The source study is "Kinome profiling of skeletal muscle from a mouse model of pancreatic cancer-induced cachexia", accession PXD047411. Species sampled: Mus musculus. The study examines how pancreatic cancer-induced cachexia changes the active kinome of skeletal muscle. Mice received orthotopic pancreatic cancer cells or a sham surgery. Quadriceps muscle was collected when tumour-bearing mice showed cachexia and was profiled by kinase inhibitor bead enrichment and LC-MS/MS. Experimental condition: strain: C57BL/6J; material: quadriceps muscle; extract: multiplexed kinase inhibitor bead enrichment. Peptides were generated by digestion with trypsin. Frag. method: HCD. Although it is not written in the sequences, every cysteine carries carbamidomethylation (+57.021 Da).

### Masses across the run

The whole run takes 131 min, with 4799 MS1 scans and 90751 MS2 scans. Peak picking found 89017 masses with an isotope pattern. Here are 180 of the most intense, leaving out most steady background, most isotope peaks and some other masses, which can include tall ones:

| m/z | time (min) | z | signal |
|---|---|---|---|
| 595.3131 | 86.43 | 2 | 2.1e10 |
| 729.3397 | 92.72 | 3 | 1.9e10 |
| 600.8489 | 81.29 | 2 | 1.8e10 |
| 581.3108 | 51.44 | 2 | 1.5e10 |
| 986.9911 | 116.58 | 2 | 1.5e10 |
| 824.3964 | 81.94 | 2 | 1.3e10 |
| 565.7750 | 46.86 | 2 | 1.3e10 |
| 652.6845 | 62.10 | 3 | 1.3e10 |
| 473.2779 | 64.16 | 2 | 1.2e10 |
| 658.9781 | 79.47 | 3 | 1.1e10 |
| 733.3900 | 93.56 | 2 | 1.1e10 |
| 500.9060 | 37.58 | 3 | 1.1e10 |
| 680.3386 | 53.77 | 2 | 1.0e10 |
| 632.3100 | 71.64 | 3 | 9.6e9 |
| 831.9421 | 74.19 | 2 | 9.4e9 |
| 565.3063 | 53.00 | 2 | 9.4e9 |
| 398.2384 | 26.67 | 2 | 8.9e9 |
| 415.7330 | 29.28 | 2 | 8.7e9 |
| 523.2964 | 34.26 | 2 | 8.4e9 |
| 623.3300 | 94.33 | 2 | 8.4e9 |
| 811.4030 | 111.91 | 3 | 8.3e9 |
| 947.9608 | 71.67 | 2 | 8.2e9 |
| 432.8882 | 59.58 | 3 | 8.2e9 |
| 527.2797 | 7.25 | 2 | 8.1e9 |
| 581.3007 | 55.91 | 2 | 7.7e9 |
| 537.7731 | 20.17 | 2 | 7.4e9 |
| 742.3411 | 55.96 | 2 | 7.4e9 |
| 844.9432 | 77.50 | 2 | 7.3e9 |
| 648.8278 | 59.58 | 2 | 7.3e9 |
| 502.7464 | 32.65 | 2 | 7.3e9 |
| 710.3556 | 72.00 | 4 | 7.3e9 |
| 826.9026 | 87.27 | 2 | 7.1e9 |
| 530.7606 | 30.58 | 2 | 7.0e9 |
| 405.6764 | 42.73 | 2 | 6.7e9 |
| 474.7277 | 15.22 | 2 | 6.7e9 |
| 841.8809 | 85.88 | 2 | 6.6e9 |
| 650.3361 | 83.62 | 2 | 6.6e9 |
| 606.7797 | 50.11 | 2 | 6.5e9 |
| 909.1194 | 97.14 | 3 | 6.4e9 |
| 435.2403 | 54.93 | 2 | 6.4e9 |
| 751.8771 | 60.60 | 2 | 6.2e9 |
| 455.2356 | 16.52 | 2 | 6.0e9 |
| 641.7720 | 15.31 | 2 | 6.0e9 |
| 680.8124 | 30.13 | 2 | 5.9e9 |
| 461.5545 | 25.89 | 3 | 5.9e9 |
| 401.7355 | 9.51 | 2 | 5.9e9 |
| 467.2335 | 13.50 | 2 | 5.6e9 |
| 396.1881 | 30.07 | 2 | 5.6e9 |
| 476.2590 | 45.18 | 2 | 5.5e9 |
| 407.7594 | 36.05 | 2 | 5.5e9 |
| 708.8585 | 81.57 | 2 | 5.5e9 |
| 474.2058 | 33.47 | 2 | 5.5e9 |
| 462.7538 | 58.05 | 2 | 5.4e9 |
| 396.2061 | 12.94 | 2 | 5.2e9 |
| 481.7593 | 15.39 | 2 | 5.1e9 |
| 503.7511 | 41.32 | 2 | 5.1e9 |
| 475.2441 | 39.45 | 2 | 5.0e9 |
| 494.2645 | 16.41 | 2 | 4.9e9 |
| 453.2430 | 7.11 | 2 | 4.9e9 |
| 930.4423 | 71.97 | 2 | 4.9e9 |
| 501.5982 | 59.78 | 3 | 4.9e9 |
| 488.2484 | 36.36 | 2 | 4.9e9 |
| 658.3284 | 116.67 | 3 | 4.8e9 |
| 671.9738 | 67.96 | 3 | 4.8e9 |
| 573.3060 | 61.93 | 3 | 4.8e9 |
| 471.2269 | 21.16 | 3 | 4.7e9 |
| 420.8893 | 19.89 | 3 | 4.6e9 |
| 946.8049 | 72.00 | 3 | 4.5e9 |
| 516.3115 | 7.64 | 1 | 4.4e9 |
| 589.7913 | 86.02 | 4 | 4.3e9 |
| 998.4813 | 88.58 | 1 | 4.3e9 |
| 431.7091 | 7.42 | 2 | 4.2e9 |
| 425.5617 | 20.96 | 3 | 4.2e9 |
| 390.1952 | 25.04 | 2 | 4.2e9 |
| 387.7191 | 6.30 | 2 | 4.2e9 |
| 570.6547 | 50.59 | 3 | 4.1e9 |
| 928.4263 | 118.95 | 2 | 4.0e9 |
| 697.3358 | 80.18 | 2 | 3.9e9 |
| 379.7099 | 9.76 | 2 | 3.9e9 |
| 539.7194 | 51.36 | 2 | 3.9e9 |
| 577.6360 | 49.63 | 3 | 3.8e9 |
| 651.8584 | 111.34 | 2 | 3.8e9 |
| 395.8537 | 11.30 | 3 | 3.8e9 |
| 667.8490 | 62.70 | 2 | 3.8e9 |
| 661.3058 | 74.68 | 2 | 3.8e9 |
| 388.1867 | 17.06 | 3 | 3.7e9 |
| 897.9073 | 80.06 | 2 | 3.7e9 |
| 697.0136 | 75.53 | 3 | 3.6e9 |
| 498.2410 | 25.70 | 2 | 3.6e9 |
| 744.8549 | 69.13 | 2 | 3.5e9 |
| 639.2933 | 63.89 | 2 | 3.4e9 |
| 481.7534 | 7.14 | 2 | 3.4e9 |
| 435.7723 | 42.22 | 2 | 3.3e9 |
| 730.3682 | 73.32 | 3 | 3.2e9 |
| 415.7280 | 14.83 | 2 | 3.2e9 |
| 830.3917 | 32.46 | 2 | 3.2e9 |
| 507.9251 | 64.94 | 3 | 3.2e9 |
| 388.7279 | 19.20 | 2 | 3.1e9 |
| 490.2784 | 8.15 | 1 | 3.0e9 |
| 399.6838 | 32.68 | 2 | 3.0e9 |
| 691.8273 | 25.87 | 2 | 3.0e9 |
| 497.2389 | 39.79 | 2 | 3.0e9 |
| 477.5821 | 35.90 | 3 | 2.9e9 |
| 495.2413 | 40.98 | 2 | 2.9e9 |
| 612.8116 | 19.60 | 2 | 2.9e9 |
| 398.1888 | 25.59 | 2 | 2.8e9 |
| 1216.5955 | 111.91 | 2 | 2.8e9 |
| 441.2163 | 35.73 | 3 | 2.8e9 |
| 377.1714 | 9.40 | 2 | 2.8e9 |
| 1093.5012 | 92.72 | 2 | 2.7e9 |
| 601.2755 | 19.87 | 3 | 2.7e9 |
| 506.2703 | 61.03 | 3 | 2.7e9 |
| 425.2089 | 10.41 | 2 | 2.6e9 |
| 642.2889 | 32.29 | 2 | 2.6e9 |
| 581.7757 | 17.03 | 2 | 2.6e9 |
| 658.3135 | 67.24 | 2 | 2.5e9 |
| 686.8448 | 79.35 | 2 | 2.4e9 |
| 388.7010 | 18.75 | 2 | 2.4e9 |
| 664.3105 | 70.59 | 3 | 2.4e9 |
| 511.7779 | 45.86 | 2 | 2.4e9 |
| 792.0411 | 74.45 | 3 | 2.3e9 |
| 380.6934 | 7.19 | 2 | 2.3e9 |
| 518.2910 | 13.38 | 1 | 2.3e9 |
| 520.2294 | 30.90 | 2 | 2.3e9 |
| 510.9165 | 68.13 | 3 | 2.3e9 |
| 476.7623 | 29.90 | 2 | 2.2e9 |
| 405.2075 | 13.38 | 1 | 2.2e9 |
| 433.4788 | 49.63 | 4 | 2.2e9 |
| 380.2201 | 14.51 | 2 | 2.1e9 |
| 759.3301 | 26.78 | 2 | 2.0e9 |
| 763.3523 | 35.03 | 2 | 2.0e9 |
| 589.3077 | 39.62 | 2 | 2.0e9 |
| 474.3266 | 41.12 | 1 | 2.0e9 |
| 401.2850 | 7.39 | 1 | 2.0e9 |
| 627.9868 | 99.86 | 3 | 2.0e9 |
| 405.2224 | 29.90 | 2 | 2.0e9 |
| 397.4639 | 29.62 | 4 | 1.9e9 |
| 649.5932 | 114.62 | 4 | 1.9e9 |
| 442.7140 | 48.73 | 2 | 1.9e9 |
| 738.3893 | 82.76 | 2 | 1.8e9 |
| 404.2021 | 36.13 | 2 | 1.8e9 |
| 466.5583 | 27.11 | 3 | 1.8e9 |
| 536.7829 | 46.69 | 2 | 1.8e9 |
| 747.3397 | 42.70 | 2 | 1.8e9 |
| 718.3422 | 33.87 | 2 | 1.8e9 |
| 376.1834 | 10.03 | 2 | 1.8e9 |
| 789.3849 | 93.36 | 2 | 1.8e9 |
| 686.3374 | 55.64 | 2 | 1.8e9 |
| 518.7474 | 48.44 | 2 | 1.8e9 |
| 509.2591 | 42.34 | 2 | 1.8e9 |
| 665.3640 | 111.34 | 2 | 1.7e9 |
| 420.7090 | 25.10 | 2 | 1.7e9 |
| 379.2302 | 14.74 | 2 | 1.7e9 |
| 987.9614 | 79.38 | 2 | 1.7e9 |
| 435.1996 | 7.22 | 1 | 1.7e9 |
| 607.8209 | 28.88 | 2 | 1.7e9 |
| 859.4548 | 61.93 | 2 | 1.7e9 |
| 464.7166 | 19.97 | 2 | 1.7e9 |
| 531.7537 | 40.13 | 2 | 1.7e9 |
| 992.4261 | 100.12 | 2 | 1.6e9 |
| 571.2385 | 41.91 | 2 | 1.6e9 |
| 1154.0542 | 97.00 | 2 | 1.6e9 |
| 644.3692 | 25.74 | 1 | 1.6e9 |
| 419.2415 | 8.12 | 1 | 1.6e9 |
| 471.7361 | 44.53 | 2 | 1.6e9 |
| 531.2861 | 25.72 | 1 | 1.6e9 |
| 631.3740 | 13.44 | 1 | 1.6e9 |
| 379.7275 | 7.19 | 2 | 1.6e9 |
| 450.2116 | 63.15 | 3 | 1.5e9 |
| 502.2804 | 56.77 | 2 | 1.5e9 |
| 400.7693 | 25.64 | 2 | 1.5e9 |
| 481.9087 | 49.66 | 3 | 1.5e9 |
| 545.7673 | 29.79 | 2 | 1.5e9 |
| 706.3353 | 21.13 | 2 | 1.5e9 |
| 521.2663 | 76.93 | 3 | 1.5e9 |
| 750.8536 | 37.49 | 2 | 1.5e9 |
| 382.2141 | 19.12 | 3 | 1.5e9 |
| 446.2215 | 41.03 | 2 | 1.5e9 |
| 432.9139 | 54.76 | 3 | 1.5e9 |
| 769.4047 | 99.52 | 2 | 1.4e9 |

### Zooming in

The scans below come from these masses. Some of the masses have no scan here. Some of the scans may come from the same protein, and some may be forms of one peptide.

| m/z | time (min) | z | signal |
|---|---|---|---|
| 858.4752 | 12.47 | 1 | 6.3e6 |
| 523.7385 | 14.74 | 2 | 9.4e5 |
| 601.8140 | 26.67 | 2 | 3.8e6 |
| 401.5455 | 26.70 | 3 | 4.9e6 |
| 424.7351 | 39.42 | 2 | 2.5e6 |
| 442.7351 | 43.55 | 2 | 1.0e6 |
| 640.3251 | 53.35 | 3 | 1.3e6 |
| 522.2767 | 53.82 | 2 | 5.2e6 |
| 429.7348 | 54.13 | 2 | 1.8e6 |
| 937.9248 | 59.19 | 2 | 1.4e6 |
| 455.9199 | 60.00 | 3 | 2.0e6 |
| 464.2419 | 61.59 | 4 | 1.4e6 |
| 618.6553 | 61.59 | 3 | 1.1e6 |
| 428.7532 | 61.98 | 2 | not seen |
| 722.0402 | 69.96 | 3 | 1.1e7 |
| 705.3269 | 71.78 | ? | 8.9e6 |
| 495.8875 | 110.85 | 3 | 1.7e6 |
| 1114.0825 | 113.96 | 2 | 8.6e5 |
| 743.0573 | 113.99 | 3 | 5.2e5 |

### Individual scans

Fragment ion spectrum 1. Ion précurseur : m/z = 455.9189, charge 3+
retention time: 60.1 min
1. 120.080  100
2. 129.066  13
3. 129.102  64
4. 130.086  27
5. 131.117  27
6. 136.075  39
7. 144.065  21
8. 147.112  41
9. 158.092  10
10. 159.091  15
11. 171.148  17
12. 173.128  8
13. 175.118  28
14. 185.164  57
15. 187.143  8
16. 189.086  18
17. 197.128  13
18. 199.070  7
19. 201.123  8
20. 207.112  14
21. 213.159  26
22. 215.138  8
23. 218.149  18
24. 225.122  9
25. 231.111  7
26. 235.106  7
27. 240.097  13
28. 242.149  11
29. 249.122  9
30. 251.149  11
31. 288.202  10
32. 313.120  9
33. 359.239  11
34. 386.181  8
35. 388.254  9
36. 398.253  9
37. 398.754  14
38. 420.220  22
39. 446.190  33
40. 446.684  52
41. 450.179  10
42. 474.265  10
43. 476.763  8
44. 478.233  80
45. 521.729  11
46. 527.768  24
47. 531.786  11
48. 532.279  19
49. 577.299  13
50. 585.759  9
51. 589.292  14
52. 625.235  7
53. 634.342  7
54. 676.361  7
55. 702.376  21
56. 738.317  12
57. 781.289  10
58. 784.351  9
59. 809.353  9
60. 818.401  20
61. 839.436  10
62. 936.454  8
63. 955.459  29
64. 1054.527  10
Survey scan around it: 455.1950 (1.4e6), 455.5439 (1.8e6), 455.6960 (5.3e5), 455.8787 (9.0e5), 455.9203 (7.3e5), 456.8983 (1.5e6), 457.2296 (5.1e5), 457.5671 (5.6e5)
Labelled peaks: 120.080 -> F immonium, 129.102 -> y1-H2O, 130.086 -> y1-NH3, 147.112 -> y1, 185.164 -> a2, 201.123 -> y2-NH3, 213.159 -> b2, 218.149 -> y2, 242.149 -> int GLA, 388.254 -> y4, 478.233 -> y9++, 527.768 -> y10++, 577.299 -> y11++, 818.401 -> y8, 955.459 -> y9, 1054.527 -> y10
Sequence: VLVVHD(-h2o)GFEGLAK - favoured, 70% or VLVVHDGFE(-h2o)GLAK - outside chance, 20% or none of these - outside chance, 10%
Protein: ATP-dependent 6-phosphofructokinase, muscle type (Pfkm, P47857)

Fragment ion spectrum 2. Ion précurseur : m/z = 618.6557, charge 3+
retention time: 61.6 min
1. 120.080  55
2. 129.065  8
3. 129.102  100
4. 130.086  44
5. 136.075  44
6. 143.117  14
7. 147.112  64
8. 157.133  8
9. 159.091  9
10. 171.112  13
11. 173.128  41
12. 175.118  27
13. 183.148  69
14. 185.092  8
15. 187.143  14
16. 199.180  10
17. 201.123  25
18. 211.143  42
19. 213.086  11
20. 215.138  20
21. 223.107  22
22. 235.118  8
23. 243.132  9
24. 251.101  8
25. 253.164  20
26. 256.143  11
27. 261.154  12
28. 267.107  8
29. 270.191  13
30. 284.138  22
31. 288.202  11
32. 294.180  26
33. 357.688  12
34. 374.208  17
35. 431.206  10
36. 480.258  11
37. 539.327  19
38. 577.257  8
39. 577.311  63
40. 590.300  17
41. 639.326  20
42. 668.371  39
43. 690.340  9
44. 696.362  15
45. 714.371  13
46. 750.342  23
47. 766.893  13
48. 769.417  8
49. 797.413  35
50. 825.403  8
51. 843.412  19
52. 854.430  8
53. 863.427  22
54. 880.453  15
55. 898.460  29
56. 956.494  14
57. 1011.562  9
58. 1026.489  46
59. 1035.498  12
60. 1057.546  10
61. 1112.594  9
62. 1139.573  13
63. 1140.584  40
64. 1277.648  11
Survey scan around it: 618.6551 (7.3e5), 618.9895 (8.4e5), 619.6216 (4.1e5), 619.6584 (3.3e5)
Labelled peaks: 120.080 -> F immonium, 129.102 -> y1-H2O, 130.086 -> y1-NH3, 147.112 -> y1, 159.091 -> W immonium, 175.118 -> b3-H2O++, 187.143 -> int TL-CO, 215.138 -> int TL, 235.118 -> int HP, 243.132 -> int LE, 253.164 -> b2-NH3, 256.143 -> int PW-CO, 267.107 -> int EH, 270.191 -> b2, 284.138 -> int PW, 294.180 -> y2, 357.688 -> y5++, 431.206 -> int PWF, 480.258 -> y3, 539.327 -> b5, 577.311 -> y4, 639.326 -> b11++, 668.371 -> b6, 714.371 -> y5, 769.417 -> a7, 797.413 -> b7, 825.403 -> y6-H2O, 843.412 -> y6, 854.430 -> b14++, 880.453 -> b8-H2O, 898.460 -> b8, 956.494 -> y7, 1057.546 -> y8, 1112.594 -> a10, 1140.584 -> b10, 1277.648 -> b11
Sequence: LRPTAEETLEHPWFK - secure, 99%
Protein: Striated muscle-specific serine/threonine-protein kinase (Speg, Q62407)

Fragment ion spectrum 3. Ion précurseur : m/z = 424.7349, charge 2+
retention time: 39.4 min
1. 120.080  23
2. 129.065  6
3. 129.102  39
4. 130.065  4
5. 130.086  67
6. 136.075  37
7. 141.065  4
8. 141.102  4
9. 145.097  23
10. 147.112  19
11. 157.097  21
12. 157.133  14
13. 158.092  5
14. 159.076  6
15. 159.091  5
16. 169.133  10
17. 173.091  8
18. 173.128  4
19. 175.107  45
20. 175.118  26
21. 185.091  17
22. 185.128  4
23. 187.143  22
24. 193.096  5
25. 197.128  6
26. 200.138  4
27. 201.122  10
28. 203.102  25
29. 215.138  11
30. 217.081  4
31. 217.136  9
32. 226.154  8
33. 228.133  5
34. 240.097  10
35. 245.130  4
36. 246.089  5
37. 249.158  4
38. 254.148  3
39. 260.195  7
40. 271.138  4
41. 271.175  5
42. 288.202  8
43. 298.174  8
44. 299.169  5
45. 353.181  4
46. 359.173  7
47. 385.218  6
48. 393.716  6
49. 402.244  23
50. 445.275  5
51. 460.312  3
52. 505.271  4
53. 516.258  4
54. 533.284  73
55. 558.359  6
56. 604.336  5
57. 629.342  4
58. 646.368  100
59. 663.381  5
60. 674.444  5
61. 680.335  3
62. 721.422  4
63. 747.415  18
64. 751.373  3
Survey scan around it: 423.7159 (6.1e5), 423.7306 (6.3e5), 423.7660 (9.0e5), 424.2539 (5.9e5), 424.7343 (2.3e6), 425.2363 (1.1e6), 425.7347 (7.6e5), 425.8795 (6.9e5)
Labelled peaks: 158.092 -> y1-NH3, 175.107 -> a2, 175.118 -> y1, 185.091 -> b2-H2O, 187.143 -> int TL-CO, 197.128 -> int TL-H2O, 200.138 -> int NI-CO, 203.102 -> b2, 215.138 -> int TL, 217.136 -> int LM-CO, 228.133 -> int NI, 245.130 -> int LM, 246.089 -> int MN, 271.175 -> y2-NH3, 288.202 -> y2, 298.174 -> b3-H2O, 359.173 -> int LMN, 385.218 -> y3-NH3, 402.244 -> y3, 516.258 -> y4-NH3, 533.284 -> y4, 629.342 -> y5-NH3, 646.368 -> y5, 747.415 -> y6
Sequence: TTLMNIR - secure, 99%
Protein: Striated muscle-specific serine/threonine-protein kinase (Speg, Q62407)

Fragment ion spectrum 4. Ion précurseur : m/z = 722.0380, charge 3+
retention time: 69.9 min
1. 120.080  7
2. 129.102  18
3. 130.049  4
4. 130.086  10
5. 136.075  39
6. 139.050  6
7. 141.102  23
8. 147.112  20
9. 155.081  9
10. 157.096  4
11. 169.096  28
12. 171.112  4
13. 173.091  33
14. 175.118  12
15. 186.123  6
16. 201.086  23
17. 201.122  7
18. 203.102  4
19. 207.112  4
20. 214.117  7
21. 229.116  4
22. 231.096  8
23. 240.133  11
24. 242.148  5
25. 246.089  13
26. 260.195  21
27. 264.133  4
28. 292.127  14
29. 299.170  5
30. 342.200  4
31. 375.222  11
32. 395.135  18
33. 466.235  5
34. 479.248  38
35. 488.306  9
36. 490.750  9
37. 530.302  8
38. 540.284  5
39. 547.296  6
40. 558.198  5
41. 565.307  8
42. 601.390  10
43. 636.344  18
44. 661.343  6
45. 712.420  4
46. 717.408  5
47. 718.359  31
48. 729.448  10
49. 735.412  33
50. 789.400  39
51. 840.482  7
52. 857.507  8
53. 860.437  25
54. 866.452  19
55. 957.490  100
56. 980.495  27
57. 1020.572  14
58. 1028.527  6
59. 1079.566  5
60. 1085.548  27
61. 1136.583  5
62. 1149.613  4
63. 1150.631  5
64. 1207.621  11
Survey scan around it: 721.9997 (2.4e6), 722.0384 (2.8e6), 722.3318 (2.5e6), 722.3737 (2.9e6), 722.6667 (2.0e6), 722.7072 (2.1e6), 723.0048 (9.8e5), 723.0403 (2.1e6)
Labelled peaks: 129.102 -> int VG-CO, 141.102 -> int AP-CO, 157.096 -> int VG, 169.096 -> int AP, 171.112 -> int GL, 175.118 -> y1, 186.123 -> int NV-CO, 201.122 -> int TV, 214.117 -> int NV, 240.133 -> int APA, 242.148 -> int AAV, 246.089 -> int MN, 466.235 -> b5, 479.248 -> y10++, 490.750 -> b10++, 530.302 -> y5, 540.284 -> b11++, 547.296 -> b6-H2O, 565.307 -> b6, 636.344 -> b7, 661.343 -> y6, 717.408 -> b8-H2O, 718.359 -> y7, 735.412 -> b8, 789.400 -> y8, 860.437 -> y9, 866.452 -> b9, 957.490 -> y10, 980.495 -> b10, 1028.527 -> y11, 1079.566 -> b11, 1085.548 -> y12, 1136.583 -> b12, 1207.621 -> b13
Sequence: GGLHTVAVMNVGAPAAGMNAAVR - secure, 99%
Protein: ATP-dependent 6-phosphofructokinase, muscle type (Pfkm, P47857)

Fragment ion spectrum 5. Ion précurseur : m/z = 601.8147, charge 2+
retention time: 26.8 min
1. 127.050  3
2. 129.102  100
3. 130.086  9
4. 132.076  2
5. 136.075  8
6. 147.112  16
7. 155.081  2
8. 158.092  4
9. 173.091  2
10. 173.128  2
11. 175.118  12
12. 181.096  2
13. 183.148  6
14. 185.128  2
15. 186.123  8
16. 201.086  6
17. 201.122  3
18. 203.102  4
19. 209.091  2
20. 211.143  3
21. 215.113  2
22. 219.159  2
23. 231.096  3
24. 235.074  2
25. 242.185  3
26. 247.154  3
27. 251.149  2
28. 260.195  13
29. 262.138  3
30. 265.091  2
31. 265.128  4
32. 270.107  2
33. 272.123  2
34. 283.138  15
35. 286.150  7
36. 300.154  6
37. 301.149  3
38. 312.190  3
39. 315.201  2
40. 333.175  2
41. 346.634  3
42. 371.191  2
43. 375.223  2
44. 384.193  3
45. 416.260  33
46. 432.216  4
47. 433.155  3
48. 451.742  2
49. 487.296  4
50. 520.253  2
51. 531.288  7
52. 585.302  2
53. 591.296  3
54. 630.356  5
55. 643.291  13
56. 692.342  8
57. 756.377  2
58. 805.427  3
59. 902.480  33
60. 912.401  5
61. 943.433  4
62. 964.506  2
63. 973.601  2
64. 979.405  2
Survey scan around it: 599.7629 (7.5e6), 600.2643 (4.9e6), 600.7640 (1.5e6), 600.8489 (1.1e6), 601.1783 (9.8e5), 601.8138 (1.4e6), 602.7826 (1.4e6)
Labelled peaks: 129.102 -> y1-H2O, 130.086 -> y1-NH3, 147.112 -> y1, 242.185 -> y2-H2O, 260.195 -> y2, 283.138 -> b3-H2O, 301.149 -> b3, 312.190 -> int PIT, 375.223 -> y3, 433.155 -> int TSED, 451.742 -> y8++, 520.253 -> b10-NH3++, 591.296 -> y5, 643.291 -> int PITSED, 692.342 -> y6, 805.427 -> y7, 902.480 -> y8, 943.433 -> b9
Sequence: N(deam)GKPITSEDIK - secure, 98%
Protein: ATP-dependent 6-phosphofructokinase, muscle type (Pfkm, P47857)

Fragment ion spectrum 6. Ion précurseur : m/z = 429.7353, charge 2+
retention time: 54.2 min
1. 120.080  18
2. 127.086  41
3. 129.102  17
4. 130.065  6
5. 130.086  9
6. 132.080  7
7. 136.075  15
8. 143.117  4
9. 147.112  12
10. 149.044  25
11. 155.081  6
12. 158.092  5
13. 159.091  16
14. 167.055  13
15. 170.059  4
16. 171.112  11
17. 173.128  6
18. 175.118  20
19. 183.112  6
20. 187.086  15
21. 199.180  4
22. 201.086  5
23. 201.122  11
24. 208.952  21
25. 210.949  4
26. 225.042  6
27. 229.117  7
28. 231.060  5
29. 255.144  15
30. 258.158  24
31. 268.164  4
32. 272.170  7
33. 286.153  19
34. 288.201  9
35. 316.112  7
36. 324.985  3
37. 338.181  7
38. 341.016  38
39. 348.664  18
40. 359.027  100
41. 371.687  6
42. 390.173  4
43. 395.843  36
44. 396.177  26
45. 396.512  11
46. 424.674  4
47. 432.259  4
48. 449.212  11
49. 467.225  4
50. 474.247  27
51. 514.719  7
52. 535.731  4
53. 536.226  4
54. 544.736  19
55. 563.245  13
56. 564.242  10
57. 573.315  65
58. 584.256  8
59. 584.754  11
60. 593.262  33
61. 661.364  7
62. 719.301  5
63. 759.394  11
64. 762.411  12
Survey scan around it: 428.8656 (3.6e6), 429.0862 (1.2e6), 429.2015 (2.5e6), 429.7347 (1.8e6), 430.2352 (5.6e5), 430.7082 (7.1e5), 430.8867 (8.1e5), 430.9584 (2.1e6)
Labelled peaks: 158.092 -> y1-NH3, 159.091 -> W immonium, 175.118 -> y1, 229.117 -> y4-NH3++, 255.144 -> y2-NH3, 258.158 -> a2, 272.170 -> y2, 286.153 -> b2, 371.687 -> y6-NH3++, 474.247 -> y4, 573.315 -> y5, 759.394 -> y6
Sequence: VWVAMPR - probable, 95%
Protein: Striated muscle-specific serine/threonine-protein kinase (Speg, Q62407)

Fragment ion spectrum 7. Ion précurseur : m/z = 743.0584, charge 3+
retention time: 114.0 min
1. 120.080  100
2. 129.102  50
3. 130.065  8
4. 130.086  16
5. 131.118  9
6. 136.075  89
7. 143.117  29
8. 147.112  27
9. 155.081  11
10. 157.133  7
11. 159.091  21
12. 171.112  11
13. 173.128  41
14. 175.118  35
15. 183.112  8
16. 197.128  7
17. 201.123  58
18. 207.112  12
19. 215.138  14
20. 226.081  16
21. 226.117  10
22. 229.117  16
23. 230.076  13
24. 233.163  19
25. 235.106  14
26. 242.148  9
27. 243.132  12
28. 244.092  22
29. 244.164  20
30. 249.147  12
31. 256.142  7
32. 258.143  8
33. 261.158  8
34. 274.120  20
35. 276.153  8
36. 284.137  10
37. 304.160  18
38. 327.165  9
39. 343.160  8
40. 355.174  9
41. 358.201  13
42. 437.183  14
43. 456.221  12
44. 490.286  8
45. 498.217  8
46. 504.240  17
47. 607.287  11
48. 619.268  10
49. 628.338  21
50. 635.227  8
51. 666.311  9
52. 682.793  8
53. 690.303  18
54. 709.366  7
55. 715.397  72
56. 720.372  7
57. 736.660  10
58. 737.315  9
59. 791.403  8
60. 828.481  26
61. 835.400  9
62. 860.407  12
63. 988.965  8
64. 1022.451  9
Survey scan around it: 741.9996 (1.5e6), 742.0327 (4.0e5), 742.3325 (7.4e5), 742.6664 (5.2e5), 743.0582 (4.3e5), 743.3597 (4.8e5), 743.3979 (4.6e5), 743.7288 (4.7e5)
Labelled peaks: 120.080 -> F immonium, 129.102 -> y1-H2O, 130.086 -> y1-NH3, 147.112 -> y1, 159.091 -> W immonium, 233.163 -> a2, 258.143 -> y2-H2O, 261.158 -> b2, 276.153 -> y2, 327.165 -> int PQT, 355.174 -> int PWA, 358.201 -> y6++, 456.221 -> int PWAT, 490.286 -> y4, 498.217 -> int PGVED, 715.397 -> y6, 828.481 -> y7
Sequence: FLPWATPGVEDSVLPQTLEK - probable, 90%
Protein: Striated muscle-specific serine/threonine-protein kinase (Speg, Q62407)

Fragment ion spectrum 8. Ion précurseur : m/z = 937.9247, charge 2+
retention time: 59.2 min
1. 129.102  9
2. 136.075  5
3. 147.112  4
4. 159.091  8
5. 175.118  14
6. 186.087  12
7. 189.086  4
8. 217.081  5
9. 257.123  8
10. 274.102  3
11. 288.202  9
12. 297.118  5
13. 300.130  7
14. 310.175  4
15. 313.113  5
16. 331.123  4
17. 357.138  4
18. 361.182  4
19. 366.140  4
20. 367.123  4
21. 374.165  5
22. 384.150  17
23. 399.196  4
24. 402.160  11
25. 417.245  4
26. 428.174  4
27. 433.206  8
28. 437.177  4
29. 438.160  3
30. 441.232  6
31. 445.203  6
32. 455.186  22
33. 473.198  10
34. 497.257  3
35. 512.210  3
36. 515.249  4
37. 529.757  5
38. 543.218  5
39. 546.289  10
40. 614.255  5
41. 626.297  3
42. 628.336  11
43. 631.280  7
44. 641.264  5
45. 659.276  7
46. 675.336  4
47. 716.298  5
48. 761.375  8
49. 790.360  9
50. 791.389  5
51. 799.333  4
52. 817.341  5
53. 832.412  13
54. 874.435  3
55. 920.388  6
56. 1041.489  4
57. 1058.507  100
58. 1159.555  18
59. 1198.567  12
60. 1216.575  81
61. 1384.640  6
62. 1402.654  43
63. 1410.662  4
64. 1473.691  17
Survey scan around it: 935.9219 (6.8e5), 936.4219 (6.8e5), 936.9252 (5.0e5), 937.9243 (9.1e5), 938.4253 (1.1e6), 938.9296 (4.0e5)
Labelled peaks: 159.091 -> W immonium, 175.118 -> y1, 186.087 -> int GGA, 189.086 -> a2, 217.081 -> b2, 257.123 -> int GGAA, 274.102 -> b3, 288.202 -> y2, 313.113 -> b4-H2O, 331.123 -> b4, 374.165 -> a5, 384.150 -> b5-H2O, 402.160 -> b5, 417.245 -> y3, 445.203 -> a6, 455.186 -> b6-H2O, 473.198 -> b6, 529.757 -> y9++, 546.289 -> y4, 631.280 -> a7, 641.264 -> b7-H2O, 659.276 -> b7, 716.298 -> b8, 761.375 -> y6, 799.333 -> b9-H2O, 817.341 -> b9, 832.412 -> y7, 1041.489 -> y9-NH3, 1058.507 -> y9, 1159.555 -> y10, 1198.567 -> y11-H2O, 1216.575 -> y11, 1384.640 -> y12-H2O, 1402.654 -> y12, 1473.691 -> y13
Sequence: SEGGAAWGTPEASQEELR - secure, 99%
Protein: Striated muscle-specific serine/threonine-protein kinase (Speg, Q62407)

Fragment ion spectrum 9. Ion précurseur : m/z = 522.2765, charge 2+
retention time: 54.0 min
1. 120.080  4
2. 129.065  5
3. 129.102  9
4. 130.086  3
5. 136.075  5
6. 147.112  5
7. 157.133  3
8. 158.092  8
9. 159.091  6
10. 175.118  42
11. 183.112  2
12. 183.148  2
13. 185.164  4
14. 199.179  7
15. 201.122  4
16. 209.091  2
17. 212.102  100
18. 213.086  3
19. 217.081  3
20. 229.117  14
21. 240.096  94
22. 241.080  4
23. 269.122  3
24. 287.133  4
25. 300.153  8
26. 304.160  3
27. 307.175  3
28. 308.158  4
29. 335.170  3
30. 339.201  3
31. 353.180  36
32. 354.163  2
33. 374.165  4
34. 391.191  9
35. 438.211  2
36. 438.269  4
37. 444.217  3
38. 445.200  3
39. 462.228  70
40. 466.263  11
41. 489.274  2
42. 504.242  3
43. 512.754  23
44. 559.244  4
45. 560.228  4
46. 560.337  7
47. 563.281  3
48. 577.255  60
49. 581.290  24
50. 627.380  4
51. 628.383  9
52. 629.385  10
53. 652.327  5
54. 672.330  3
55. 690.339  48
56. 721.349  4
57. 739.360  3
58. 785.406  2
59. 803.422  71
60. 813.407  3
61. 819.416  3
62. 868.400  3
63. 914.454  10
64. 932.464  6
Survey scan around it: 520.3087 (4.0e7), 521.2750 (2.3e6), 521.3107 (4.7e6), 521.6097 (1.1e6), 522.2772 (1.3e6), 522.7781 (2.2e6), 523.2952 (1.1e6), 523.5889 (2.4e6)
Labelled peaks: 129.102 -> y1-H2O, 130.086 -> y1-NH3, 147.112 -> y1, 159.091 -> W immonium, 209.091 -> b2-H2O, 560.337 -> y6
Sequence: EPAWAATGLK - uncertain, 55% or KEPLPSSER with an M+1 precursor - outside chance, 20% or none of these - outside chance, 25%
Protein: Striated muscle-specific serine/threonine-protein kinase (Speg, Q62407), if the peptide is right

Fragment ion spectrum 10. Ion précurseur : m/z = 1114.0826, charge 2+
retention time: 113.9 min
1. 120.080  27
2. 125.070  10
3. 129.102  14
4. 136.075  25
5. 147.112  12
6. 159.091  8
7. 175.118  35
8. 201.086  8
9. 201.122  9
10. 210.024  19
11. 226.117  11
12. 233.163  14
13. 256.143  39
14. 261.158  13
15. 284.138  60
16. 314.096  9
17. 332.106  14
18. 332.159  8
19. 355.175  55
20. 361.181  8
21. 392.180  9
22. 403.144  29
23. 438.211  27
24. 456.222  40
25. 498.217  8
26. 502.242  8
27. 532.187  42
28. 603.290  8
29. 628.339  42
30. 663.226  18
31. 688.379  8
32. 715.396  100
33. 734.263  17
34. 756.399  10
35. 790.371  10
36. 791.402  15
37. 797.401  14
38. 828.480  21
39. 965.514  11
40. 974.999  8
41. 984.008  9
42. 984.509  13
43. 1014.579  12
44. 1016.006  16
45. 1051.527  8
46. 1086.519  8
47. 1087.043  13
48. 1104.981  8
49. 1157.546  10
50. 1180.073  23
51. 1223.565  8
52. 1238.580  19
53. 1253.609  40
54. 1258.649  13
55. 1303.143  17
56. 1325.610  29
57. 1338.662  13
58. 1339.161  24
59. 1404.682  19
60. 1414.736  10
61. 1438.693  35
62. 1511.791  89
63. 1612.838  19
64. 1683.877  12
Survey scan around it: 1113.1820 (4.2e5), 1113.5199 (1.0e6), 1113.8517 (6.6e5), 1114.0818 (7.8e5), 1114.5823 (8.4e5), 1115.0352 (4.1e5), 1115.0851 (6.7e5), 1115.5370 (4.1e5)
Same neutral mass as scan 7, at another charge and at about the same time. Shared peaks include that scan's b2, y1, y6 and y7.
Labelled peaks: 120.080 -> F immonium, 129.102 -> y1-H2O, 147.112 -> y1, 159.091 -> W immonium, 233.163 -> a2, 261.158 -> b2, 314.096 -> int EDS-H2O, 332.106 -> int EDS, 355.175 -> int PWA, 456.222 -> int PWAT, 498.217 -> int PGVED, 715.396 -> y6, 756.399 -> y14++, 828.480 -> y7, 974.999 -> y18-H2O++, 984.008 -> y18++, 984.509 -> y18++ 13C, 1014.579 -> y9, 1258.649 -> y11, 1414.736 -> y13, 1511.791 -> y14, 1612.838 -> y15, 1683.877 -> y16
Sequence: FLPWATPGVEDSVLPQTLEK - secure, 99%
Protein: Striated muscle-specific serine/threonine-protein kinase (Speg, Q62407)

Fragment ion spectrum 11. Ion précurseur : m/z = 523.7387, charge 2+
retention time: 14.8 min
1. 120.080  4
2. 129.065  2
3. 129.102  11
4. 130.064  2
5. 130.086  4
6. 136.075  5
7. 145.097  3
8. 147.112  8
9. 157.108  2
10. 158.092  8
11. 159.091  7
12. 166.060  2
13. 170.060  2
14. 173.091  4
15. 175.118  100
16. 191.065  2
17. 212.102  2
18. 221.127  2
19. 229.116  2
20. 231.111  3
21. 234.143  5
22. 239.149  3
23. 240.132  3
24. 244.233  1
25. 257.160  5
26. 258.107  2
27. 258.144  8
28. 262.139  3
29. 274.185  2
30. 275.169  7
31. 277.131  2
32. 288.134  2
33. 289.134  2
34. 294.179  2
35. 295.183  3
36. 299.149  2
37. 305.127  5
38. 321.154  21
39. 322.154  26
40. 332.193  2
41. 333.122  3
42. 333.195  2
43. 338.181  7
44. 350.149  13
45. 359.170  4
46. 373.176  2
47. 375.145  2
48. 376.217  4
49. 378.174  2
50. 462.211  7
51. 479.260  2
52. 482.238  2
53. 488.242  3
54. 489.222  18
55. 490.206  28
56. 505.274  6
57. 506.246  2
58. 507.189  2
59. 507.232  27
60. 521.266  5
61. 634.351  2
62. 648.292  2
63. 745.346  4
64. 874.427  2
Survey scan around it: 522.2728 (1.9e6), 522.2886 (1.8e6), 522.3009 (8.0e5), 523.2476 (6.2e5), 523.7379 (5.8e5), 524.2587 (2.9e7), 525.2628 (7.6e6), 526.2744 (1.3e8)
Labelled peaks: nothing assigned
Sequence: no confident match

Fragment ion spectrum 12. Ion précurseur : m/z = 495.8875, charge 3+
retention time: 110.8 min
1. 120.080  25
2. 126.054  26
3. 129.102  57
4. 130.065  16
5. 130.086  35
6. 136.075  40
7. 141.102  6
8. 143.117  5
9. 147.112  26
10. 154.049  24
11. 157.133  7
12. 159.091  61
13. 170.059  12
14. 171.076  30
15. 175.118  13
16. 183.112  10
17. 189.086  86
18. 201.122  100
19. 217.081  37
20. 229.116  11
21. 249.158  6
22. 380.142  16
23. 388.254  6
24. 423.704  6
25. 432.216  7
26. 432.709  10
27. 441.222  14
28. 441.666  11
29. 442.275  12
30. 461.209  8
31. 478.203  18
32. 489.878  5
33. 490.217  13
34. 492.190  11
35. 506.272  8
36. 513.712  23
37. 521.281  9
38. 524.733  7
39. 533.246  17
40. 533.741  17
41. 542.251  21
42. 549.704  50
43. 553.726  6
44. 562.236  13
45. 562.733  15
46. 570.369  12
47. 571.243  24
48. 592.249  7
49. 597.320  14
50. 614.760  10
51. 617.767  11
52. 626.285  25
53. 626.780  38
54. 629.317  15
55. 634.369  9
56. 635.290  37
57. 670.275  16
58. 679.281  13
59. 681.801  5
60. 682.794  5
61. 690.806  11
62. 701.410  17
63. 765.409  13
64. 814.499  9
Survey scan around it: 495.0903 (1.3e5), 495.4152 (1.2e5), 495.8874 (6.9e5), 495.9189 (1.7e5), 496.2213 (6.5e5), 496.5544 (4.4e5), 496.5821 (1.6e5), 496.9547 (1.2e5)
Labelled peaks: 129.102 -> y1-H2O, 130.086 -> y1-NH3, 147.112 -> y1, 159.091 -> W immonium, 189.086 -> a2, 217.081 -> b2, 388.254 -> y3, 432.216 -> y7-H2O++, 432.709 -> y7-NH3++, 441.222 -> y7++, 533.246 -> y9-H2O++, 533.741 -> y9-NH3++, 542.251 -> y9++, 626.285 -> y10-H2O++, 626.780 -> y10-NH3++, 635.290 -> y10++, 690.806 -> y11-H2O++
Sequence: SEWSDLLNDLQK plus a calcium ion in place of two protons (+37.947 Da), site not determined - uncertain, 40% or none of these - uncertain, 60%
Protein: ATP-dependent 6-phosphofructokinase, muscle type (Pfkm, P47857), if the peptide is right

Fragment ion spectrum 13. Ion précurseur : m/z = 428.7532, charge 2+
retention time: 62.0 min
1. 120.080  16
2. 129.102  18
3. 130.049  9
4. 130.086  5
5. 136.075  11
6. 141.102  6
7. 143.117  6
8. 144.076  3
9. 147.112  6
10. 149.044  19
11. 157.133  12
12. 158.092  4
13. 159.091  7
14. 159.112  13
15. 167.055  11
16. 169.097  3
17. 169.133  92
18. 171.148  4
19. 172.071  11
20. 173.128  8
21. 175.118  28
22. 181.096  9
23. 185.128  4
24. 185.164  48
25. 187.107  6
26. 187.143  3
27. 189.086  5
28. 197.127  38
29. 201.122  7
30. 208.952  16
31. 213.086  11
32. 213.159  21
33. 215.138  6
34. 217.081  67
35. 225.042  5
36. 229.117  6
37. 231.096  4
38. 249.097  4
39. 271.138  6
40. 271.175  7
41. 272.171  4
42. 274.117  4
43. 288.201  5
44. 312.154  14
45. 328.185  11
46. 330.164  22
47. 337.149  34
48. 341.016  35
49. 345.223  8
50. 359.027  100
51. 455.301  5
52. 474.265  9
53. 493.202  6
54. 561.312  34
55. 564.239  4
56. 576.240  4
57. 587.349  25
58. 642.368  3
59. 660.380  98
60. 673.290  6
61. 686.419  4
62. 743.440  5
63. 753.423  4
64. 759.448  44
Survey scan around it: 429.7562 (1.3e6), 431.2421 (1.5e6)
Labelled peaks: 158.092 -> y1-NH3, 159.091 -> W immonium, 169.133 -> a2, 175.118 -> y1, 197.127 -> b2, 271.175 -> y2-NH3, 288.201 -> y2, 561.312 -> y4, 642.368 -> y5-H2O, 660.380 -> y5, 759.448 -> y6
Sequence: PVVSWLR - secure, 98%
Protein: Striated muscle-specific serine/threonine-protein kinase (Speg, Q62407)

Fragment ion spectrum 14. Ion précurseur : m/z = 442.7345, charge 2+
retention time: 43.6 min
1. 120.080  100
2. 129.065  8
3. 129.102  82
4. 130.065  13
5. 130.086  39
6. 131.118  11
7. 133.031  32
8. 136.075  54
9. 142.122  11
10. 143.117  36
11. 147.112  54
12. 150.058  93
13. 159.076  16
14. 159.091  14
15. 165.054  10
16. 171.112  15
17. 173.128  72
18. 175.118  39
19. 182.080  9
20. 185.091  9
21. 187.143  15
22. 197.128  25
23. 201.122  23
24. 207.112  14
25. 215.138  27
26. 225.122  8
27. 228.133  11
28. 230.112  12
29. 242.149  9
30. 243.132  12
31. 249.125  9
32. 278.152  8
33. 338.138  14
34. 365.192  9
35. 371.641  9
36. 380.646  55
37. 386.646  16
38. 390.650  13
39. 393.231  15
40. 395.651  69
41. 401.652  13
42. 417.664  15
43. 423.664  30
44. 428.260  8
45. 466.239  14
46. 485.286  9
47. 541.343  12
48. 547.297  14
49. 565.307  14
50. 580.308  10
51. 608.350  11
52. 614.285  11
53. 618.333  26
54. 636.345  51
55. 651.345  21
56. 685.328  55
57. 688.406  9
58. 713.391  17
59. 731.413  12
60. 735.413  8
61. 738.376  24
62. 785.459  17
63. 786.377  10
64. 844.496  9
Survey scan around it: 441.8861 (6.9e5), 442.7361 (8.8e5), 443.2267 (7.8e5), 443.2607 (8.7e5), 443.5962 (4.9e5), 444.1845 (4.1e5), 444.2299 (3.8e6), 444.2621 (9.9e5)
Against scan 4, the neutral mass is about 1279.64 Da lighter. The peaks in common include scan 4's b5, b6, b7 and b8.
Labelled peaks: 150.058 -> y1, 228.133 -> b3, 249.125 -> y2, 365.192 -> b4, 466.239 -> b5, 547.297 -> b6-H2O, 565.307 -> b6, 608.350 -> a7, 618.333 -> b7-H2O, 636.345 -> b7, 735.413 -> b8
Sequence: GGLHTVAVM - secure, 99%
Protein: ATP-dependent 6-phosphofructokinase, muscle type (Pfkm, P47857)

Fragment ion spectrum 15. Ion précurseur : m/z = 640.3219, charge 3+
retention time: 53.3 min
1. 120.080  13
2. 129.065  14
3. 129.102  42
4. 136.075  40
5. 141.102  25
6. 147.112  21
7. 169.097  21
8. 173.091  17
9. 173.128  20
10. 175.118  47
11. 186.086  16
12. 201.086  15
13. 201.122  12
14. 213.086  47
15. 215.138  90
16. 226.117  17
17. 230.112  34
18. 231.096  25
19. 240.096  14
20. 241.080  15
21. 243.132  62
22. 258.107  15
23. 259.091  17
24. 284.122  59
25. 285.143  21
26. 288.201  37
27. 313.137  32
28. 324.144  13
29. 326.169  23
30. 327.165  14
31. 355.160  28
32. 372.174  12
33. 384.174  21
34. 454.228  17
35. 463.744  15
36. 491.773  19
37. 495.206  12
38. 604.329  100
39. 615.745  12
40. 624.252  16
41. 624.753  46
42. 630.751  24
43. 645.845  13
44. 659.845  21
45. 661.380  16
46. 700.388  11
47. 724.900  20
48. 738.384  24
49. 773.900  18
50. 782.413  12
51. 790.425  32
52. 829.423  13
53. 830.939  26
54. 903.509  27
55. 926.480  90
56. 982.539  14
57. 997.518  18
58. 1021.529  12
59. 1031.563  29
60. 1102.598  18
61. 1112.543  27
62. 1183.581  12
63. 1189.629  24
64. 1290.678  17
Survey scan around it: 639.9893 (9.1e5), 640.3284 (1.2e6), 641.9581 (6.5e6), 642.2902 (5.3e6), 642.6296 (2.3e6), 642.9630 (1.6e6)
Labelled peaks: 175.118 -> y1, 231.096 -> a2, 241.080 -> b2-H2O, 259.091 -> b2, 326.169 -> int PDL, 454.228 -> int PDLQ, 491.773 -> y9++, 604.329 -> y11++, 659.845 -> y12-NH3++, 724.900 -> y13++, 773.900 -> y14-NH3++, 782.413 -> y14++, 830.939 -> y15++, 982.539 -> y9, 1189.629 -> y11-H2O
Sequence: EEPDLQPQPASDALRPR - probable, 90%
Protein: Striated muscle-specific serine/threonine-protein kinase (Speg, Q62407)

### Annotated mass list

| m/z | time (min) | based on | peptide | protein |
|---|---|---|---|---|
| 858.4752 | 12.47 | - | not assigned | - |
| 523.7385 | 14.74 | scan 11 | not assigned | - |
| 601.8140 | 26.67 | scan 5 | N(deam)GKPITSEDIK | Pfkm |
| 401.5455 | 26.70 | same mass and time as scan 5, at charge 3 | N(deam)GKPITSEDIK | Pfkm |
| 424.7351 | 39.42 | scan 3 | TTLMNIR | Speg |
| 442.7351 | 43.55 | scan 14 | GGLHTVAVM | Pfkm |
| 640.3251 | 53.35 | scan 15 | EEPDLQPQPASDALRPR | Speg |
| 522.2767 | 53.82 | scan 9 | EPAWAATGLK (uncertain) | Speg, if the peptide is right |
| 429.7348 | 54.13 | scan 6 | VWVAMPR | Speg |
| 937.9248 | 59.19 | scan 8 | SEGGAAWGTPEASQEELR | Speg |
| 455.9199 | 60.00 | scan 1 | VLVVHD(-h2o)GFEGLAK (site uncertain) | Pfkm |
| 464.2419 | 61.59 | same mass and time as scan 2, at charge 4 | LRPTAEETLEHPWFK | Speg |
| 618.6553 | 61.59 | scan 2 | LRPTAEETLEHPWFK | Speg |
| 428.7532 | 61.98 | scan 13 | PVVSWLR | Speg |
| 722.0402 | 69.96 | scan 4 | GGLHTVAVMNVGAPAAGMNAAVR | Pfkm |
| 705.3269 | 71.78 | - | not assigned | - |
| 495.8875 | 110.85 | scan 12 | SEWSDLLNDLQK with a calcium ion in place of two protons (+37.947 Da); the site is not settled (only a guess) | Pfkm, if the peptide is right |
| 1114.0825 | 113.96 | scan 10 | FLPWATPGVEDSVLPQTLEK | Speg |
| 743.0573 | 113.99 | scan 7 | FLPWATPGVEDSVLPQTLEK | Speg |

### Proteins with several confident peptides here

- Scans 1, 4, 5 and 14: 4 peptides of ATP-dependent 6-phosphofructokinase, muscle type (Pfkm, P47857). These scans cover residues 270-280, 398-420 and 433-445 of its 780 residues. Scan 12 may belong here too.
- Scans 2, 3, 6, 7, 8, 10, 13 and 15: 7 peptides of Striated muscle-specific serine/threonine-protein kinase (Speg, Q62407). These scans cover residues 284-300, 445-462, 645-664, 903-909, 1809-1815, 1846-1860 and 1909-1915 of its 3262 residues. Scan 9 may belong here too.